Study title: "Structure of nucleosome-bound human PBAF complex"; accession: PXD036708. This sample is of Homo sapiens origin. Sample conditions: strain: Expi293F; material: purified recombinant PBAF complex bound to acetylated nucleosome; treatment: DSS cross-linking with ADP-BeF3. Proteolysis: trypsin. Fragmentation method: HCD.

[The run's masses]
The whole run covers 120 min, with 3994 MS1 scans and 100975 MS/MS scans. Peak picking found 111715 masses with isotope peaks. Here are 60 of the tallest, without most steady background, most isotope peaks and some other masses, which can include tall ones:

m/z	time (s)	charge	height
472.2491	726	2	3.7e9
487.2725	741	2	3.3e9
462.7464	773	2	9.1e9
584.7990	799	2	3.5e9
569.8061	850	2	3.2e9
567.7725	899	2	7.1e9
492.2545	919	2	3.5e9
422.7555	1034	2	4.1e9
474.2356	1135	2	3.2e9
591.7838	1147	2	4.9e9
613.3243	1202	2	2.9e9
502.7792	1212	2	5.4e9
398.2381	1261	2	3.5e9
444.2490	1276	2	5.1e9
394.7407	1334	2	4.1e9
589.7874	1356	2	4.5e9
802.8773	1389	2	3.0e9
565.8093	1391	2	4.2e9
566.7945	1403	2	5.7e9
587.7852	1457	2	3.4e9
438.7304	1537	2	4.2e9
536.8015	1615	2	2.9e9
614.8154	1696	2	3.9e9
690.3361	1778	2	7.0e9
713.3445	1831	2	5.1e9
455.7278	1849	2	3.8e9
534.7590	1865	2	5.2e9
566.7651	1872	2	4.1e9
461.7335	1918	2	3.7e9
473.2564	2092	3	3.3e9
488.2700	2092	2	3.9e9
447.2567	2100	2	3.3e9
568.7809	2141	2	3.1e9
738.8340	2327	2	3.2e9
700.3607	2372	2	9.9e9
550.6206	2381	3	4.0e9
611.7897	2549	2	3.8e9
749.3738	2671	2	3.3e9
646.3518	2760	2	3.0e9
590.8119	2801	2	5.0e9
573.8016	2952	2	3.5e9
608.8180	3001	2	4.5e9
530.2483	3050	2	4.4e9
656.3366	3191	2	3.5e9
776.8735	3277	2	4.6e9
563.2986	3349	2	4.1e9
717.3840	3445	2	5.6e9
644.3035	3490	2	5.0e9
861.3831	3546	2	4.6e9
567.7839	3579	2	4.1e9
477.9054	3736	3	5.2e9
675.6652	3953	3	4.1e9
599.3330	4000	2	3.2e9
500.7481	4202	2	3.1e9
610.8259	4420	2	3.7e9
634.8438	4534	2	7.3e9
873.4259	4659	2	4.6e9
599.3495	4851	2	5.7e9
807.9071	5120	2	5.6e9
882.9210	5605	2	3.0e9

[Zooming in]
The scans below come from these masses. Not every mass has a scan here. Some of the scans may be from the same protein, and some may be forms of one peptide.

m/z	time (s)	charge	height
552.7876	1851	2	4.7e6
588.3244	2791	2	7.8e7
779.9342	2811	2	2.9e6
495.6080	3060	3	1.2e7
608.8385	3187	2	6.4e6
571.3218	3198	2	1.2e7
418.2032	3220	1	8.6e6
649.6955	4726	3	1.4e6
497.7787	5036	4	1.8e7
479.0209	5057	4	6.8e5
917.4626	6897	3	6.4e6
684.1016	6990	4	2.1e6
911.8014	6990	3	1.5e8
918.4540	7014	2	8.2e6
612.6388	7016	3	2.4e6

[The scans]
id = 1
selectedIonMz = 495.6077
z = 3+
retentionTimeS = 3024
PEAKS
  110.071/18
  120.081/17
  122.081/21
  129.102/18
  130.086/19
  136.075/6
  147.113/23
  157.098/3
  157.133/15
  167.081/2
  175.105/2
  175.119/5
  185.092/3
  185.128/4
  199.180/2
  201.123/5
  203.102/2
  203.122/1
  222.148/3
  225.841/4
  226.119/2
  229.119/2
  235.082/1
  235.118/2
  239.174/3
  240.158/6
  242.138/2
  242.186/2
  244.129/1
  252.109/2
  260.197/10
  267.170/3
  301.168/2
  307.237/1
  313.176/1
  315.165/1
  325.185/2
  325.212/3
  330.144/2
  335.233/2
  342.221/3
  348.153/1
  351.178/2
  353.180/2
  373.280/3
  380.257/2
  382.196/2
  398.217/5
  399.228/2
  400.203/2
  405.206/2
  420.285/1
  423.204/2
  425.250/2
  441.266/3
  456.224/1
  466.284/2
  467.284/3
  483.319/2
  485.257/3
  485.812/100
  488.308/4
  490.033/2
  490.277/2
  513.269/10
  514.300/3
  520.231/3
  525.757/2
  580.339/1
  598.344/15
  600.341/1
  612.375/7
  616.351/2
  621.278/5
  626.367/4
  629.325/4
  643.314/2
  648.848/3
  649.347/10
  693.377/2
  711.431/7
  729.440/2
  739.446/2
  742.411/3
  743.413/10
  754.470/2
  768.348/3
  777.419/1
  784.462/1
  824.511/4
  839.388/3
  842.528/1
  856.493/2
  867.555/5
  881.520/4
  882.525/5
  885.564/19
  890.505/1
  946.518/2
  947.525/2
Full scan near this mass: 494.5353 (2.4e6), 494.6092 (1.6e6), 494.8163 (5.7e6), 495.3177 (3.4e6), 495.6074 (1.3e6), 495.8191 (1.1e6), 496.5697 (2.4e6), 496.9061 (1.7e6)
Leading candidate: VDKQSALMVN[-17.0265]GVLK
ID confidence: 35%
Next best: something else 65%
Fragment matches:
129.102 → y1-18
130.086 → y1-17
147.113 → y1
242.186 → y2-18
260.197 → y2
315.165 → b6^2
325.185 → b3-18
612.375 → y6
629.325 → b6
693.377 → y13^2
742.411 → b7
743.413 → y7
856.493 → y8

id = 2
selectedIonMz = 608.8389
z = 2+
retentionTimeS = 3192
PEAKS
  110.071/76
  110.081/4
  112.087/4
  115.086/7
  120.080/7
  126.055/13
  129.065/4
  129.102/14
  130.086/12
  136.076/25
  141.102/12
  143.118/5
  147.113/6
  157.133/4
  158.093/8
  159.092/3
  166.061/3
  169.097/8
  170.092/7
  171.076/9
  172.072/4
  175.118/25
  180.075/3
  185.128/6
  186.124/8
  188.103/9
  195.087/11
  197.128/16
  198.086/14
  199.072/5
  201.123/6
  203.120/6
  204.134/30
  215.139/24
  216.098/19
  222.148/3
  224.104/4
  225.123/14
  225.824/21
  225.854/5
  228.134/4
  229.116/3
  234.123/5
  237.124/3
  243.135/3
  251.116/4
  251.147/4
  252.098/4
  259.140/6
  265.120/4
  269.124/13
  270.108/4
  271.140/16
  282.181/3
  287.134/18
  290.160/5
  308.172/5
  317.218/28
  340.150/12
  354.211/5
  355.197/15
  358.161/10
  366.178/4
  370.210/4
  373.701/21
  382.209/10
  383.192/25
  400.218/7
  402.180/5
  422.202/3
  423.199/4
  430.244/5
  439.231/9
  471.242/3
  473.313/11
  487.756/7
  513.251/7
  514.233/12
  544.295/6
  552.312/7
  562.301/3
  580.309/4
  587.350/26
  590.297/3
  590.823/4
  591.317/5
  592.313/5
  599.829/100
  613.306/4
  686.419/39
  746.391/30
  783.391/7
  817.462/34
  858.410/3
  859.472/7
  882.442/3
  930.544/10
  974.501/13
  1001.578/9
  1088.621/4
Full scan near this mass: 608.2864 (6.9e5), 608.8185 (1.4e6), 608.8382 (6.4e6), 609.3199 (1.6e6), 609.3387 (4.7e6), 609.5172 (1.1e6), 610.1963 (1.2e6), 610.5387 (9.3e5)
Leading candidate: none found

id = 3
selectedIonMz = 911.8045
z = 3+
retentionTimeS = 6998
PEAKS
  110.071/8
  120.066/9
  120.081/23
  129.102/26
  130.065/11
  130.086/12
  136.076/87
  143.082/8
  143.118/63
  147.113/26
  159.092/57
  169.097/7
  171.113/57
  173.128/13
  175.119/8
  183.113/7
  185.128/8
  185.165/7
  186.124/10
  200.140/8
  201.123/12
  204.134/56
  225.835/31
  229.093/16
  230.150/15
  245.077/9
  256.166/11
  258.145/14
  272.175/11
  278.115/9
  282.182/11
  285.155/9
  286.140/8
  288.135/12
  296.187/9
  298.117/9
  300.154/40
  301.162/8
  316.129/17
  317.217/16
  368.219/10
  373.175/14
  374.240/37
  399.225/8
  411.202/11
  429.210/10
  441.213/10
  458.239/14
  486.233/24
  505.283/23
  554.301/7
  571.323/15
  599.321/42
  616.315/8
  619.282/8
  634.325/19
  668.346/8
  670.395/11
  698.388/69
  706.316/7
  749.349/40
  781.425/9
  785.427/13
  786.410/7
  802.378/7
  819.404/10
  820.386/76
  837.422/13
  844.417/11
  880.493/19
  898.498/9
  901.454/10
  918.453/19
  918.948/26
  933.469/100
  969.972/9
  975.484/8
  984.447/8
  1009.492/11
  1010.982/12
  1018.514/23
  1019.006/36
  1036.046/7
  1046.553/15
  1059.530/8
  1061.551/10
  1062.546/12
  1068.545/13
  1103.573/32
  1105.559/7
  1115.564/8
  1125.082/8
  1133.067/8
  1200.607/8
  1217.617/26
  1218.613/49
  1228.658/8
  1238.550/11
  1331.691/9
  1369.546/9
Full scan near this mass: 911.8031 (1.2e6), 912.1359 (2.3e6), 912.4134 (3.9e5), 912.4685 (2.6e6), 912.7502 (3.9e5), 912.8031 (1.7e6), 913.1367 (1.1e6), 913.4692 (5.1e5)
Leading candidate: GLEWLVSLYNNNLNGILADEMGLGK
ID confidence: 90%
Fragment matches:
129.102 → y1-18
130.086 → y1-17
136.076 → Imm-Y
143.118 → a2
147.113 → y1
159.092 → Imm-W
171.113 → b2
173.128 → internal SL-28
183.113 → internal SL-18
185.128 → internal LA
186.124 → y2-18
201.123 → internal SL
204.134 → y2
229.093 → internal NN
245.077 → internal DE
278.115 → internal YN
285.155 → internal LNG
288.135 → internal EW-28
298.117 → internal EW-18
300.154 → b3
316.129 → internal EW
317.217 → y3
374.240 → y4
411.202 → internal LEW-18
429.210 → internal LEW
458.239 → y9-18^2
486.233 → b4
505.283 → y5
571.323 → a5
599.321 → b5
616.315 → y6-18
634.325 → y6
670.395 → a6
698.388 → b6
749.349 → y7
785.427 → b7
802.378 → y8-18
820.386 → y8
880.493 → b8-18
898.498 → b8
918.453 → y17^2
918.948 → y17^2 iso1
933.469 → y9
1009.492 → y19-18^2
1018.514 → y19^2
1046.553 → y10
1059.530 → y20-17^2
1061.551 → b9
1062.546 → b9 iso1
1103.573 → y11
1115.564 → y21-18^2
1200.607 → y12-17
1217.617 → y12

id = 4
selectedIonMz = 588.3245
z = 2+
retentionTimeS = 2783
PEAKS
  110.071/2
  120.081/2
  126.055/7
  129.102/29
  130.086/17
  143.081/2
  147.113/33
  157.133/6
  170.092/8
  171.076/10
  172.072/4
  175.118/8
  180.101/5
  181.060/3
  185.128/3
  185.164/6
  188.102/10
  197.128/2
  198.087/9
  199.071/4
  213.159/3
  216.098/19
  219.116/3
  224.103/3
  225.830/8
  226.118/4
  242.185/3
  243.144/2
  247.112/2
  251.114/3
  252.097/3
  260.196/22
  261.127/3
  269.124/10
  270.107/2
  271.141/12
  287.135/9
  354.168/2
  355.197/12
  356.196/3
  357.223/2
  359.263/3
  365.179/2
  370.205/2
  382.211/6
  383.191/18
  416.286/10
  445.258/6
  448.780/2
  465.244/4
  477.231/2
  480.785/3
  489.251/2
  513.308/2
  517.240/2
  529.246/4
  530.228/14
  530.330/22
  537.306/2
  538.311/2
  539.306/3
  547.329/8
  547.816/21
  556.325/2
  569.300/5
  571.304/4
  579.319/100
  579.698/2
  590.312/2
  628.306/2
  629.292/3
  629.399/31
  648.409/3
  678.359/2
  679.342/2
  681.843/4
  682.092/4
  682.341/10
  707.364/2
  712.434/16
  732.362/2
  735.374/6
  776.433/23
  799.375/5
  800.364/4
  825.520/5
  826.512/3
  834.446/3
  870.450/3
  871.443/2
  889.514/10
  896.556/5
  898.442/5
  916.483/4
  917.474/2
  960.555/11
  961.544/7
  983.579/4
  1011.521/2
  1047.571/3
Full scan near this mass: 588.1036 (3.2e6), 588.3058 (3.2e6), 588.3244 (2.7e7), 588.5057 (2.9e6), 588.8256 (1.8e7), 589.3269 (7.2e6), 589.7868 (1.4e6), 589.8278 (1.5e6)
Leading candidate: QSALM[+15.9949]VNGVLK
ID confidence: 99%
Fragment matches:
129.102 → y1-18
130.086 → y1-17
147.113 → y1
157.133 → internal AL-28
172.072 → internal NG
185.128 → internal AL
185.164 → internal VL-28
188.102 → a2
198.087 → b2-18
199.071 → b2-17
213.159 → internal VL
216.098 → b2
219.116 → internal M[+15.9949]V-28
242.185 → y2-18
247.112 → internal M[+15.9949]V
260.196 → y2
261.127 → internal LM[+15.9949]
269.124 → b3-18
270.107 → b3-17
271.141 → internal VNG
287.135 → b3
359.263 → y3
370.205 → internal VNGV
382.211 → b4-18
383.191 → b4-17
416.286 → y4
445.258 → y8^2
448.780 → y9-64^2
480.785 → y9^2
513.308 → y5-17
529.246 → b5-18
530.228 → b5-17
530.330 → y5
556.325 → precursor-64^2
579.319 → precursor-18^2
628.306 → b6-18
629.292 → b6-17
629.399 → y6
712.434 → y7-64
776.433 → y7
799.375 → b8-18
800.364 → b8-17
825.520 → y8-64
889.514 → y8
896.556 → y9-64
898.442 → b9-18
960.555 → y9
1011.521 → b10-18
1047.571 → y10

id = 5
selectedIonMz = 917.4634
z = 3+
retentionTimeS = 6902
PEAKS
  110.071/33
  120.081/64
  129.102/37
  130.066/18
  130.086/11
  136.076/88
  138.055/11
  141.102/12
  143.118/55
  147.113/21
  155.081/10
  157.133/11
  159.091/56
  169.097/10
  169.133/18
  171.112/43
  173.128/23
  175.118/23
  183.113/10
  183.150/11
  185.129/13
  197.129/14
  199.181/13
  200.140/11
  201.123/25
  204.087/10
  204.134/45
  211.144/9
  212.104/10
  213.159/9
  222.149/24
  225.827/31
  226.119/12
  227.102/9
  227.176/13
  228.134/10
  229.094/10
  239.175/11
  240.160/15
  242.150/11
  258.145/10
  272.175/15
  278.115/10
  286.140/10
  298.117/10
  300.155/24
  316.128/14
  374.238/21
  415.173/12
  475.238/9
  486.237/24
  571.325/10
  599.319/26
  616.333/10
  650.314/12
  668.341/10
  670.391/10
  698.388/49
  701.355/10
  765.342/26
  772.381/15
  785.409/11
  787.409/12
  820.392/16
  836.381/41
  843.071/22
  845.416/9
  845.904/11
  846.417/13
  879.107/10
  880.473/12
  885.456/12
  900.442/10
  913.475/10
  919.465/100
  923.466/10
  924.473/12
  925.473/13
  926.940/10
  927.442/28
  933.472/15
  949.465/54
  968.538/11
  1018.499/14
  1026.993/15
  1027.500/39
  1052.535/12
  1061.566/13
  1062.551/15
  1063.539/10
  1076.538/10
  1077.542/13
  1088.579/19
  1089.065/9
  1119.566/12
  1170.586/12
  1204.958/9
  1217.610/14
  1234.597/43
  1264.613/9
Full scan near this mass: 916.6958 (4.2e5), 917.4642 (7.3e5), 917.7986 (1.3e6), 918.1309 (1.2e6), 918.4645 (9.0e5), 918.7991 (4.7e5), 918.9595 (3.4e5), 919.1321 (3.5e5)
Compared with scan 3, this peptide measures about 16.98 Da heavier. Recurring here: scan 3's b3, b4, b5, b6, b9, y1, y2 and y4. Shifted by that mass, divided by the ion's charge: scan 3's y12 to 1234.597, y17^2 to 926.940, y19^2 to 1026.993.
Leading candidate: GLEWLVSLYNNNLN[+0.9840]GILADEM[+15.9949]GLGK
ID confidence: 98%
Fragment matches:
129.102 → y1-18
130.086 → y1-17
136.076 → Imm-Y
143.118 → a2
147.113 → y1
157.133 → internal LA-28
159.091 → Imm-W
171.112 → b2
173.128 → internal SL-28
183.113 → internal SL-18
185.129 → internal LA
199.181 → internal IL-28
200.140 → internal NL-28
201.123 → internal SL
204.134 → y2
213.159 → internal LV
227.176 → internal IL
228.134 → internal NL
229.094 → internal NN
278.115 → internal YN
286.140 → internal LN[+0.9840]G
298.117 → internal EW-18
300.155 → b3
316.128 → internal EW
374.238 → y4
475.238 → y9^2
486.237 → b4
571.325 → a5
599.319 → b5
650.314 → y6
670.391 → a6
698.388 → b6
765.342 → y7
772.381 → y8-64
836.381 → y8
845.416 → y16^2
926.940 → y17^2
949.465 → y9
1026.993 → y19^2
1061.566 → b9
1062.551 → y10
1076.538 → y20^2
1119.566 → y11
1217.610 → y22-17^2
1234.597 → y12

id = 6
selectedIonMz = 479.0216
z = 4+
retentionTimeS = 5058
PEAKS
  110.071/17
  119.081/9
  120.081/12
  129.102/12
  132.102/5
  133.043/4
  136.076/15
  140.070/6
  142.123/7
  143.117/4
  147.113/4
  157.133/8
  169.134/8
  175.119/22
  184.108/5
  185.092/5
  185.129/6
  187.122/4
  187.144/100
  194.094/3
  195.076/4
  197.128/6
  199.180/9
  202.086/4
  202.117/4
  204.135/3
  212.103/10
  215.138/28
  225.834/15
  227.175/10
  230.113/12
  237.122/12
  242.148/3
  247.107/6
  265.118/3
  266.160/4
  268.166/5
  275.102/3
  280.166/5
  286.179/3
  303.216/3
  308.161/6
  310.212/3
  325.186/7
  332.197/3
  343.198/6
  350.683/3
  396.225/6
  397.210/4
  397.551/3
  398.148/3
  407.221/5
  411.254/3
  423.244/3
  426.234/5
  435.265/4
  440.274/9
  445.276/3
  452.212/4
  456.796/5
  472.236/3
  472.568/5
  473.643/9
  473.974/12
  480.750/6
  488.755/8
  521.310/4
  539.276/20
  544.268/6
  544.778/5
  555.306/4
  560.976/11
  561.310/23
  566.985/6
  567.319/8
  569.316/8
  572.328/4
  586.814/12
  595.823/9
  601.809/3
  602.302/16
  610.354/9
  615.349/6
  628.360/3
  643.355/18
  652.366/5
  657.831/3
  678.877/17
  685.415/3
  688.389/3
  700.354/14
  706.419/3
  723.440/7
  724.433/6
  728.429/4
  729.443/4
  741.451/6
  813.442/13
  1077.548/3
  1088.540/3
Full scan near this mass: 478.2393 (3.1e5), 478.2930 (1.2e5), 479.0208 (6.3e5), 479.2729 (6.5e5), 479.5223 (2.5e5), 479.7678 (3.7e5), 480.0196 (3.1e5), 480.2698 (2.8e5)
Leading candidate: TIQT[-18.0106]IALITYLMEHKR
ID confidence: 25%
Next best: TIQTIALIT[-18.0106]YLMEHKR 15%; something else 60%
Positional isomers that this scan does not fully resolve.
Fragment matches, assuming the first:
110.071 → Imm-H
136.076 → Imm-Y
157.133 → internal IA-28
175.119 → y1
184.108 → internal QT[-18.0106]-28
185.129 → internal IA
187.144 → a2
194.094 → internal QT[-18.0106]-18
197.128 → b2-18
199.180 → internal LI-28
212.103 → internal QT[-18.0106]
215.138 → b2
227.175 → internal LI
237.122 → internal TY-28
242.148 → internal IQ
247.107 → internal TY-18
265.118 → internal TY
266.160 → internal HK
268.166 → internal T[-18.0106]IA
303.216 → y2
325.186 → b3-18
343.198 → b3
350.683 → y5^2
396.225 → internal QT[-18.0106]IA
397.551 → y9^3
398.148 → internal MEH
407.221 → y6^2
423.244 → y3-17
426.234 → b4
440.274 → y3
488.755 → y7^2
521.310 → b5-18
539.276 → y8^2
566.985 → y14^3
567.319 → y14^3 iso1
569.316 → y4
586.814 → y9-18^2
595.823 → y9^2
610.354 → b6
643.355 → y10-18^2
652.366 → y10^2
678.877 → y11-18^2
700.354 → y5
706.419 → b7-17
723.440 → b7
813.442 → y6
1077.548 → y8

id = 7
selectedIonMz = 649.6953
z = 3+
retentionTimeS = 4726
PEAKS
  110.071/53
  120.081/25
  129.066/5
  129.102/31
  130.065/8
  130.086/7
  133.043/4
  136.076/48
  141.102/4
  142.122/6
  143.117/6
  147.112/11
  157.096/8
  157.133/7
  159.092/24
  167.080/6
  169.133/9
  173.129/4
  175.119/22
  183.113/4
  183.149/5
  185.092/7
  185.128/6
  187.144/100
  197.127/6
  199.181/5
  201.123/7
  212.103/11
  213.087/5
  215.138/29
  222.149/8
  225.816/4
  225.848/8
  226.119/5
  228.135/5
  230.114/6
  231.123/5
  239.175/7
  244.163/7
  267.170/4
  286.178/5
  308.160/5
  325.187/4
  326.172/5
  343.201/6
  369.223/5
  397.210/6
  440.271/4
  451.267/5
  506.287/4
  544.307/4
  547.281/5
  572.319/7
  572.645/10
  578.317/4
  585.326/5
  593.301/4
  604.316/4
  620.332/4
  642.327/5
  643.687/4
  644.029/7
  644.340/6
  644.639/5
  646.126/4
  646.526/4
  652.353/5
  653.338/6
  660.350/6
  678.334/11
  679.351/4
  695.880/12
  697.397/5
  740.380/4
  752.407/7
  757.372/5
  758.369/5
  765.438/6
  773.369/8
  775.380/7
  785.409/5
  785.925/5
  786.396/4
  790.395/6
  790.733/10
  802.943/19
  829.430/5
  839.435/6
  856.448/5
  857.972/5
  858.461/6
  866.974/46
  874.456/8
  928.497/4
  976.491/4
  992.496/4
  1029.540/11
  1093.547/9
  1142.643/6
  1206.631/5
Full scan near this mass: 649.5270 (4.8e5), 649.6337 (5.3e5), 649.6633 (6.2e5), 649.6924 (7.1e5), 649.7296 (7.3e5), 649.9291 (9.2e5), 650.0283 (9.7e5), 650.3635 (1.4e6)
Leading candidate: TIQTIALITYLM[+15.9949]EHKR
ID confidence: 99%
Fragment matches:
110.071 → Imm-H
136.076 → Imm-Y
157.133 → internal IA-28
175.119 → y1
185.128 → internal IA
187.144 → a2
197.127 → b2-18
212.103 → internal QT-18
215.138 → b2
230.114 → internal QT
325.187 → b3-18
326.172 → b3-17
343.201 → b3
440.271 → y3
547.281 → y8^2
578.317 → y14^3
643.687 → precursor-18^3
644.029 → precursor-17^3
652.353 → y5-64
660.350 → y10^2
695.880 → y11^2
765.438 → y6-64
802.943 → y13^2
829.430 → y6
857.972 → y14-18^2
858.461 → y14-17^2
866.974 → y14^2
928.497 → y7-64
992.496 → y7
1029.540 → y8-64
1093.547 → y8
1206.631 → y9

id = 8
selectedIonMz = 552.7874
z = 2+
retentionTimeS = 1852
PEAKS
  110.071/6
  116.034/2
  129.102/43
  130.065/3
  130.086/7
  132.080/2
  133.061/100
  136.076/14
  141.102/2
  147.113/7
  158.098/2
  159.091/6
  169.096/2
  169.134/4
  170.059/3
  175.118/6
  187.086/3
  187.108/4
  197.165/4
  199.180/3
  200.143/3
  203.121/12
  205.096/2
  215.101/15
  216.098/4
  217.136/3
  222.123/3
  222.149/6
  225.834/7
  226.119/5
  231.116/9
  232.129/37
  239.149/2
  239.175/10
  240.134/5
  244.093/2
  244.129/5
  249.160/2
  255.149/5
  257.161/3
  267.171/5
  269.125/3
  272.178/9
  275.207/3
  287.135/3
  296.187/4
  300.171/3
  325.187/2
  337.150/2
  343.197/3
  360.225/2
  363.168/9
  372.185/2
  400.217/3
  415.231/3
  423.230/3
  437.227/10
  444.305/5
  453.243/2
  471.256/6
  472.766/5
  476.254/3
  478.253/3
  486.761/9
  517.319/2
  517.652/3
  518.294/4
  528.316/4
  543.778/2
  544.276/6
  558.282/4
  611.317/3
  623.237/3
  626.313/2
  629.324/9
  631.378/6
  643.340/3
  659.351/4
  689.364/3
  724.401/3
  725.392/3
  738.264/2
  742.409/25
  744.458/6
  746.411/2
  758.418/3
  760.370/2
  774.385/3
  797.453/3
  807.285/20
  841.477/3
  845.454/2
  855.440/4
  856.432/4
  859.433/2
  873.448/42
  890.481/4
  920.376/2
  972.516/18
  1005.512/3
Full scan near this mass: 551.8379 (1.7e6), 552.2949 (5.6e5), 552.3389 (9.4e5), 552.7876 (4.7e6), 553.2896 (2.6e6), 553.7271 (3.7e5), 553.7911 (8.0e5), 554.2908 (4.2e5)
Leading candidate: VDKQSALMVN
ID confidence: 99%
Fragment matches:
116.034 → y1-17
133.061 → y1
187.108 → a2
203.121 → internal MV-28
215.101 → b2
216.098 → internal QS
231.116 → internal MV
232.129 → y2
244.129 → internal DK
257.161 → internal KQ
269.125 → internal QSA-18
287.135 → internal QSA
325.187 → b3-18
343.197 → b3
363.168 → y3
372.185 → internal DKQ
400.217 → internal QSAL
415.231 → internal KQSA
437.227 → b8^2
453.243 → b4-18
471.256 → b4
476.254 → y4
478.253 → b9-17^2
486.761 → b9^2
543.778 → precursor-18^2
544.276 → precursor-17^2
558.282 → b5
611.317 → b6-18
629.324 → b6
724.401 → b7-18
742.409 → b7
845.454 → a8
855.440 → b8-18
873.448 → b8
890.481 → y8
972.516 → b9

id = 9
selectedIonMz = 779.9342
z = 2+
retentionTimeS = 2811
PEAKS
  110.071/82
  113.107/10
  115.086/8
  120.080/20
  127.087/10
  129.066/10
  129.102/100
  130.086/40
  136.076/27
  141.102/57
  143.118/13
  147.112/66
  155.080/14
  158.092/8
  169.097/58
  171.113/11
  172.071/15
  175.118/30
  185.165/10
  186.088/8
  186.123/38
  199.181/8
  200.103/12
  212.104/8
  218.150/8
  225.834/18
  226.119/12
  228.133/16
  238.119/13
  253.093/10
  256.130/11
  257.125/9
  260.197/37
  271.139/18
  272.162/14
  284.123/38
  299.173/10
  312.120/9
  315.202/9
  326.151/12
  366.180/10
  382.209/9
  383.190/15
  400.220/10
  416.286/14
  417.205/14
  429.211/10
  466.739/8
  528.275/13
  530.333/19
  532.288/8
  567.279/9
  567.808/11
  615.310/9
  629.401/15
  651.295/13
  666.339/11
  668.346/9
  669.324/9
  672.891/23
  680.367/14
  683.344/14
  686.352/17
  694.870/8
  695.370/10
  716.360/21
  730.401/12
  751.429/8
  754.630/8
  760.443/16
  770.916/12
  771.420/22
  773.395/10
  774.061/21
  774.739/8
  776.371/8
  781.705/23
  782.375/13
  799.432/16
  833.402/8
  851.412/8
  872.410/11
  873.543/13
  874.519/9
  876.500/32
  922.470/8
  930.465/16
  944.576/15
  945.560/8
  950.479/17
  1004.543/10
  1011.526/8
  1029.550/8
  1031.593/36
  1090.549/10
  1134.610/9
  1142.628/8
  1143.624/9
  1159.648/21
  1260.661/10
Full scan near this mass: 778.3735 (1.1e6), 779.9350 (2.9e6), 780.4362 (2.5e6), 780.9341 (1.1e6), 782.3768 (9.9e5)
Leading candidate: unidentified

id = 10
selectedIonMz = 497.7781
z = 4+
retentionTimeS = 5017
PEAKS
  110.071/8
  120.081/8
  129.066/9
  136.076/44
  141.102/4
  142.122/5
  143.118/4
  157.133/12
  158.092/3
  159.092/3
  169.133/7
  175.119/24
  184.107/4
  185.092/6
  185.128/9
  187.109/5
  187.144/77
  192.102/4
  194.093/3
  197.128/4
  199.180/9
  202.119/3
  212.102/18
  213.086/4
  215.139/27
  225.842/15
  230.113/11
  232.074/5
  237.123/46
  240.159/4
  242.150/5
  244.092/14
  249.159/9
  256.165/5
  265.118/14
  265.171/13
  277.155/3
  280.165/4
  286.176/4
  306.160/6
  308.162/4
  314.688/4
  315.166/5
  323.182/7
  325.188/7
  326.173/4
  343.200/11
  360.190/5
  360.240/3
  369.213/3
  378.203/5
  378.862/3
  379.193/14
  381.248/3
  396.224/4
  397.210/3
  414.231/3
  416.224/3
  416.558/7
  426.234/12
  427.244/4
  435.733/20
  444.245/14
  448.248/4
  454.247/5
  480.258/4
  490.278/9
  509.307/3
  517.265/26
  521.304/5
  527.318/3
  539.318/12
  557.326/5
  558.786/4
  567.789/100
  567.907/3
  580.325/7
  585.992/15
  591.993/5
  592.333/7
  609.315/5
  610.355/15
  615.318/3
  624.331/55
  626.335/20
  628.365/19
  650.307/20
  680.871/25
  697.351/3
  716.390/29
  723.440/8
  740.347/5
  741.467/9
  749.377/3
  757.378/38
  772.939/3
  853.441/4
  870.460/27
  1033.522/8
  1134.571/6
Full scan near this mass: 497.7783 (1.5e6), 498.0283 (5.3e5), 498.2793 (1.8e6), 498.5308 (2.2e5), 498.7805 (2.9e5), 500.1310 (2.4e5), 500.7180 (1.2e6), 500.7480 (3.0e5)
Relative to scan 7, the neutral mass is about 41.02 Da heavier. Recurring here: that scan's b2, b3 and y1. Shifted by that mass, divided by the ion's charge: that scan's y6 to 870.460, y7 to 1033.522, y8 to 1134.571, y8^2 to 567.789, y10^2 to 680.871.
Leading candidate: TIQTIALITYLMEHK[+57.0215]R
ID confidence: 60%
Next best: TIQTIALITYLMEH[+57.0215]KR 10%; something else 30%
Positional isomers that this scan does not fully resolve.
Fragment matches, assuming the first:
110.071 → Imm-H
136.076 → Imm-Y
157.133 → internal IA-28
158.092 → y1-17
175.119 → y1
185.128 → internal IA
187.144 → a2
197.128 → b2-18
202.119 → internal QT-28
212.102 → internal QT-18
215.139 → b2
230.113 → internal QT
237.123 → internal TY-28
242.150 → internal IQ
249.159 → internal YL-28
265.118 → internal TY
277.155 → internal YL
286.176 → internal TIA
323.182 → internal HK[+57.0215]
325.188 → b3-18
326.173 → b3-17
343.200 → b3
360.190 → internal ITY-18
378.203 → internal ITY
378.862 → y8^3
379.193 → y5^2
414.231 → internal QTIA
416.558 → y9^3
426.234 → b4-18
435.733 → y6^2
444.245 → b4
454.247 → y10^3
517.265 → y7^2
539.318 → b5-18
557.326 → b5
558.786 → y8-18^2
567.789 → y8^2
591.993 → y14^3
609.315 → y4-17
610.355 → b6-18
624.331 → y9^2
626.335 → y4
628.365 → b6
680.871 → y10^2
716.390 → y11^2
723.440 → b7-18
740.347 → y5-17
757.378 → y5
772.939 → y12^2
853.441 → y6-17
870.460 → y6
1033.522 → y7
1134.571 → y8

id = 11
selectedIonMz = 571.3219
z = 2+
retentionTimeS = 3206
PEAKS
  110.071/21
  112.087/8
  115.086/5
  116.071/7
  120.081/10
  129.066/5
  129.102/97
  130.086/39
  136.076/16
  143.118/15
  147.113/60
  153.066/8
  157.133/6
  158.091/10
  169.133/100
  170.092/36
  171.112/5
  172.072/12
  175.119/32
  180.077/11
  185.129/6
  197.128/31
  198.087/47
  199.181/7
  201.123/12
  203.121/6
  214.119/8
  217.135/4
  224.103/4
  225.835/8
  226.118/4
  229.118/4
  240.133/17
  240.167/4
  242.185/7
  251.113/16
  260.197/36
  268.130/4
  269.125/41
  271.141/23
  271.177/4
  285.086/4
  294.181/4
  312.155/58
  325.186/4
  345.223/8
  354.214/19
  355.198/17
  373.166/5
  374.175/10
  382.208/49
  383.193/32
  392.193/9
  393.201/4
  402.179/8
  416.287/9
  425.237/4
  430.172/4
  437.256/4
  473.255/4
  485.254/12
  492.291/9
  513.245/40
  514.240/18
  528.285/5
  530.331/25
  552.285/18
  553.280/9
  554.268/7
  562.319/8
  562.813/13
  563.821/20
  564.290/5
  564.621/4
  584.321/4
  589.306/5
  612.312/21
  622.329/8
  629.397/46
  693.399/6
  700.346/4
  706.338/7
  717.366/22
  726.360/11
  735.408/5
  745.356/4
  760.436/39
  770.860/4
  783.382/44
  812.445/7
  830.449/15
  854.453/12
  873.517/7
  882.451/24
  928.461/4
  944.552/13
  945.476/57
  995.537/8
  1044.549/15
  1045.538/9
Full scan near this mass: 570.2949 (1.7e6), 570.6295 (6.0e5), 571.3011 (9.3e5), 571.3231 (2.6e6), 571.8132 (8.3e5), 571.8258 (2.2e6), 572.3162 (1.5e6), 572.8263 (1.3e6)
Compared with scan 4, this peptide measures about 34.01 Da lighter. Shared peaks include scan 4's y1, y2, y4, y5 and y6.
Leading candidate: QS[-18.0106]ALMVNGVLK
ID confidence: 90%
Fragment matches:
129.102 → y1-18
130.086 → y1-17
147.113 → y1
170.092 → a2
180.077 → b2-18
198.087 → b2
242.185 → y2-18
251.113 → b3-18
260.197 → y2
269.125 → b3
271.141 → internal VNG
354.214 → a4
382.208 → b4
402.179 → internal MVNG
416.287 → y4
485.254 → a5
513.245 → b5
530.331 → y5
562.319 → precursor-18^2
562.813 → precursor-17^2
584.321 → a6
612.312 → b6
629.397 → y6
726.360 → b7
760.436 → y7
783.382 → b8
854.453 → a9
873.517 → y8
882.451 → b9
944.552 → y9
995.537 → b10

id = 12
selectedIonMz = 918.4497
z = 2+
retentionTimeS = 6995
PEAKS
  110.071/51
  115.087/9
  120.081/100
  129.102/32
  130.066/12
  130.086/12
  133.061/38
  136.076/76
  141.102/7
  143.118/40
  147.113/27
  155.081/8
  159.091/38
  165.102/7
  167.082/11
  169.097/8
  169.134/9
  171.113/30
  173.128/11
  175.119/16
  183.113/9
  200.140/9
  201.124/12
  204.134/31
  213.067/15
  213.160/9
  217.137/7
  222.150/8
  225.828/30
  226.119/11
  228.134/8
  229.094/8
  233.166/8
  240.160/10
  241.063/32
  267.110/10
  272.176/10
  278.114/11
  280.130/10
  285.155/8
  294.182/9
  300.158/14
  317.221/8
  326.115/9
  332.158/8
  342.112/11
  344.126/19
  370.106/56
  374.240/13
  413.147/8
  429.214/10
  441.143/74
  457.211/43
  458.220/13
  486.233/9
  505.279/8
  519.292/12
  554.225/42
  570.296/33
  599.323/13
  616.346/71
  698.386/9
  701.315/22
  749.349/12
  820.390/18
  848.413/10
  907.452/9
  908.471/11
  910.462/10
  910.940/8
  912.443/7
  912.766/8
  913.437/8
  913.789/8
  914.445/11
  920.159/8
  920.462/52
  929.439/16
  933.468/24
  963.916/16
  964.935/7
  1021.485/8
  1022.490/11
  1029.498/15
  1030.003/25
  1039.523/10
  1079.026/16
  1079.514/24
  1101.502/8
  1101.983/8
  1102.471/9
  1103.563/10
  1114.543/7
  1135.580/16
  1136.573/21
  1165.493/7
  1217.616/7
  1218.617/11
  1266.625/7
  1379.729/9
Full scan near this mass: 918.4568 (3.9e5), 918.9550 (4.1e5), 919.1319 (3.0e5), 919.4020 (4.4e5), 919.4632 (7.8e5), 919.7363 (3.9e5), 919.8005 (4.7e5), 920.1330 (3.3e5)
Against scan 3, the neutral mass is about 897.51 Da lighter. Recurring here: scan 3's y2, y3, y4, y5, y7, y8, y9 and y12.
Leading candidate: YNNNLNGILADEMGLGK
ID confidence: 90%
Fragment matches:
129.102 → y1-18
130.086 → y1-17
136.076 → Imm-Y
147.113 → y1
204.134 → y2
278.114 → b2
317.221 → y3
374.240 → y4
505.279 → y5
749.349 → y7
820.390 → y8
933.468 → y9
1217.616 → y12

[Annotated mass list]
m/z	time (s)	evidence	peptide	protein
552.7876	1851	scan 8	VDKQSALMVN	SMARCA4
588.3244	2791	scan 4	QSALM[+15.9949]VNGVLK	SMARCA4
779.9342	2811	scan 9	unlabelled	-
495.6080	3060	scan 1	VDKQSALMVN[-17.0265]GVLK (only a guess)	SMARCA4, if the peptide is right
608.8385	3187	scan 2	unlabelled	-
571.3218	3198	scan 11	QS[-18.0106]ALMVNGVLK	SMARCA4
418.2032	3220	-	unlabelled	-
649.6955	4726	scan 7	TIQTIALITYLM[+15.9949]EHKR	SMARCA4 (or a close relative)
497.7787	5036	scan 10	TIQTIALITYLMEHK[+57.0215]R (uncertain)	SMARCA4 (or a close relative), if the peptide is right
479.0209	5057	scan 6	TIQT[-18.0106]IALITYLMEHKR (only a guess)	SMARCA4 (or a close relative), if the peptide is right
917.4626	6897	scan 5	GLEWLVSLYNNNLN[+0.9840]GILADEM[+15.9949]GLGK	SMARCA4
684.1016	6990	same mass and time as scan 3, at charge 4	GLEWLVSLYNNNLNGILADEMGLGK	SMARCA4
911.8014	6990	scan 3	GLEWLVSLYNNNLNGILADEMGLGK	SMARCA4
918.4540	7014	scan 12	YNNNLNGILADEMGLGK	SMARCA4 (or a close relative)
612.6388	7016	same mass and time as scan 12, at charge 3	YNNNLNGILADEMGLGK	SMARCA4 (or a close relative)

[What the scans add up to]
- Scans 3, 4, 5, 7, 8, 11 and 12: 5 peptides of SWI/SNF-related matrix-associated actin-dependent regulator of chromatin subfamily A member 4 (SMARCA4, P51532). These scans cover residues 742-755 and 761-801 of its 1647 residues. 2 of the peptides could also come from a close relative. Scans 1, 6 and 10 may belong here too.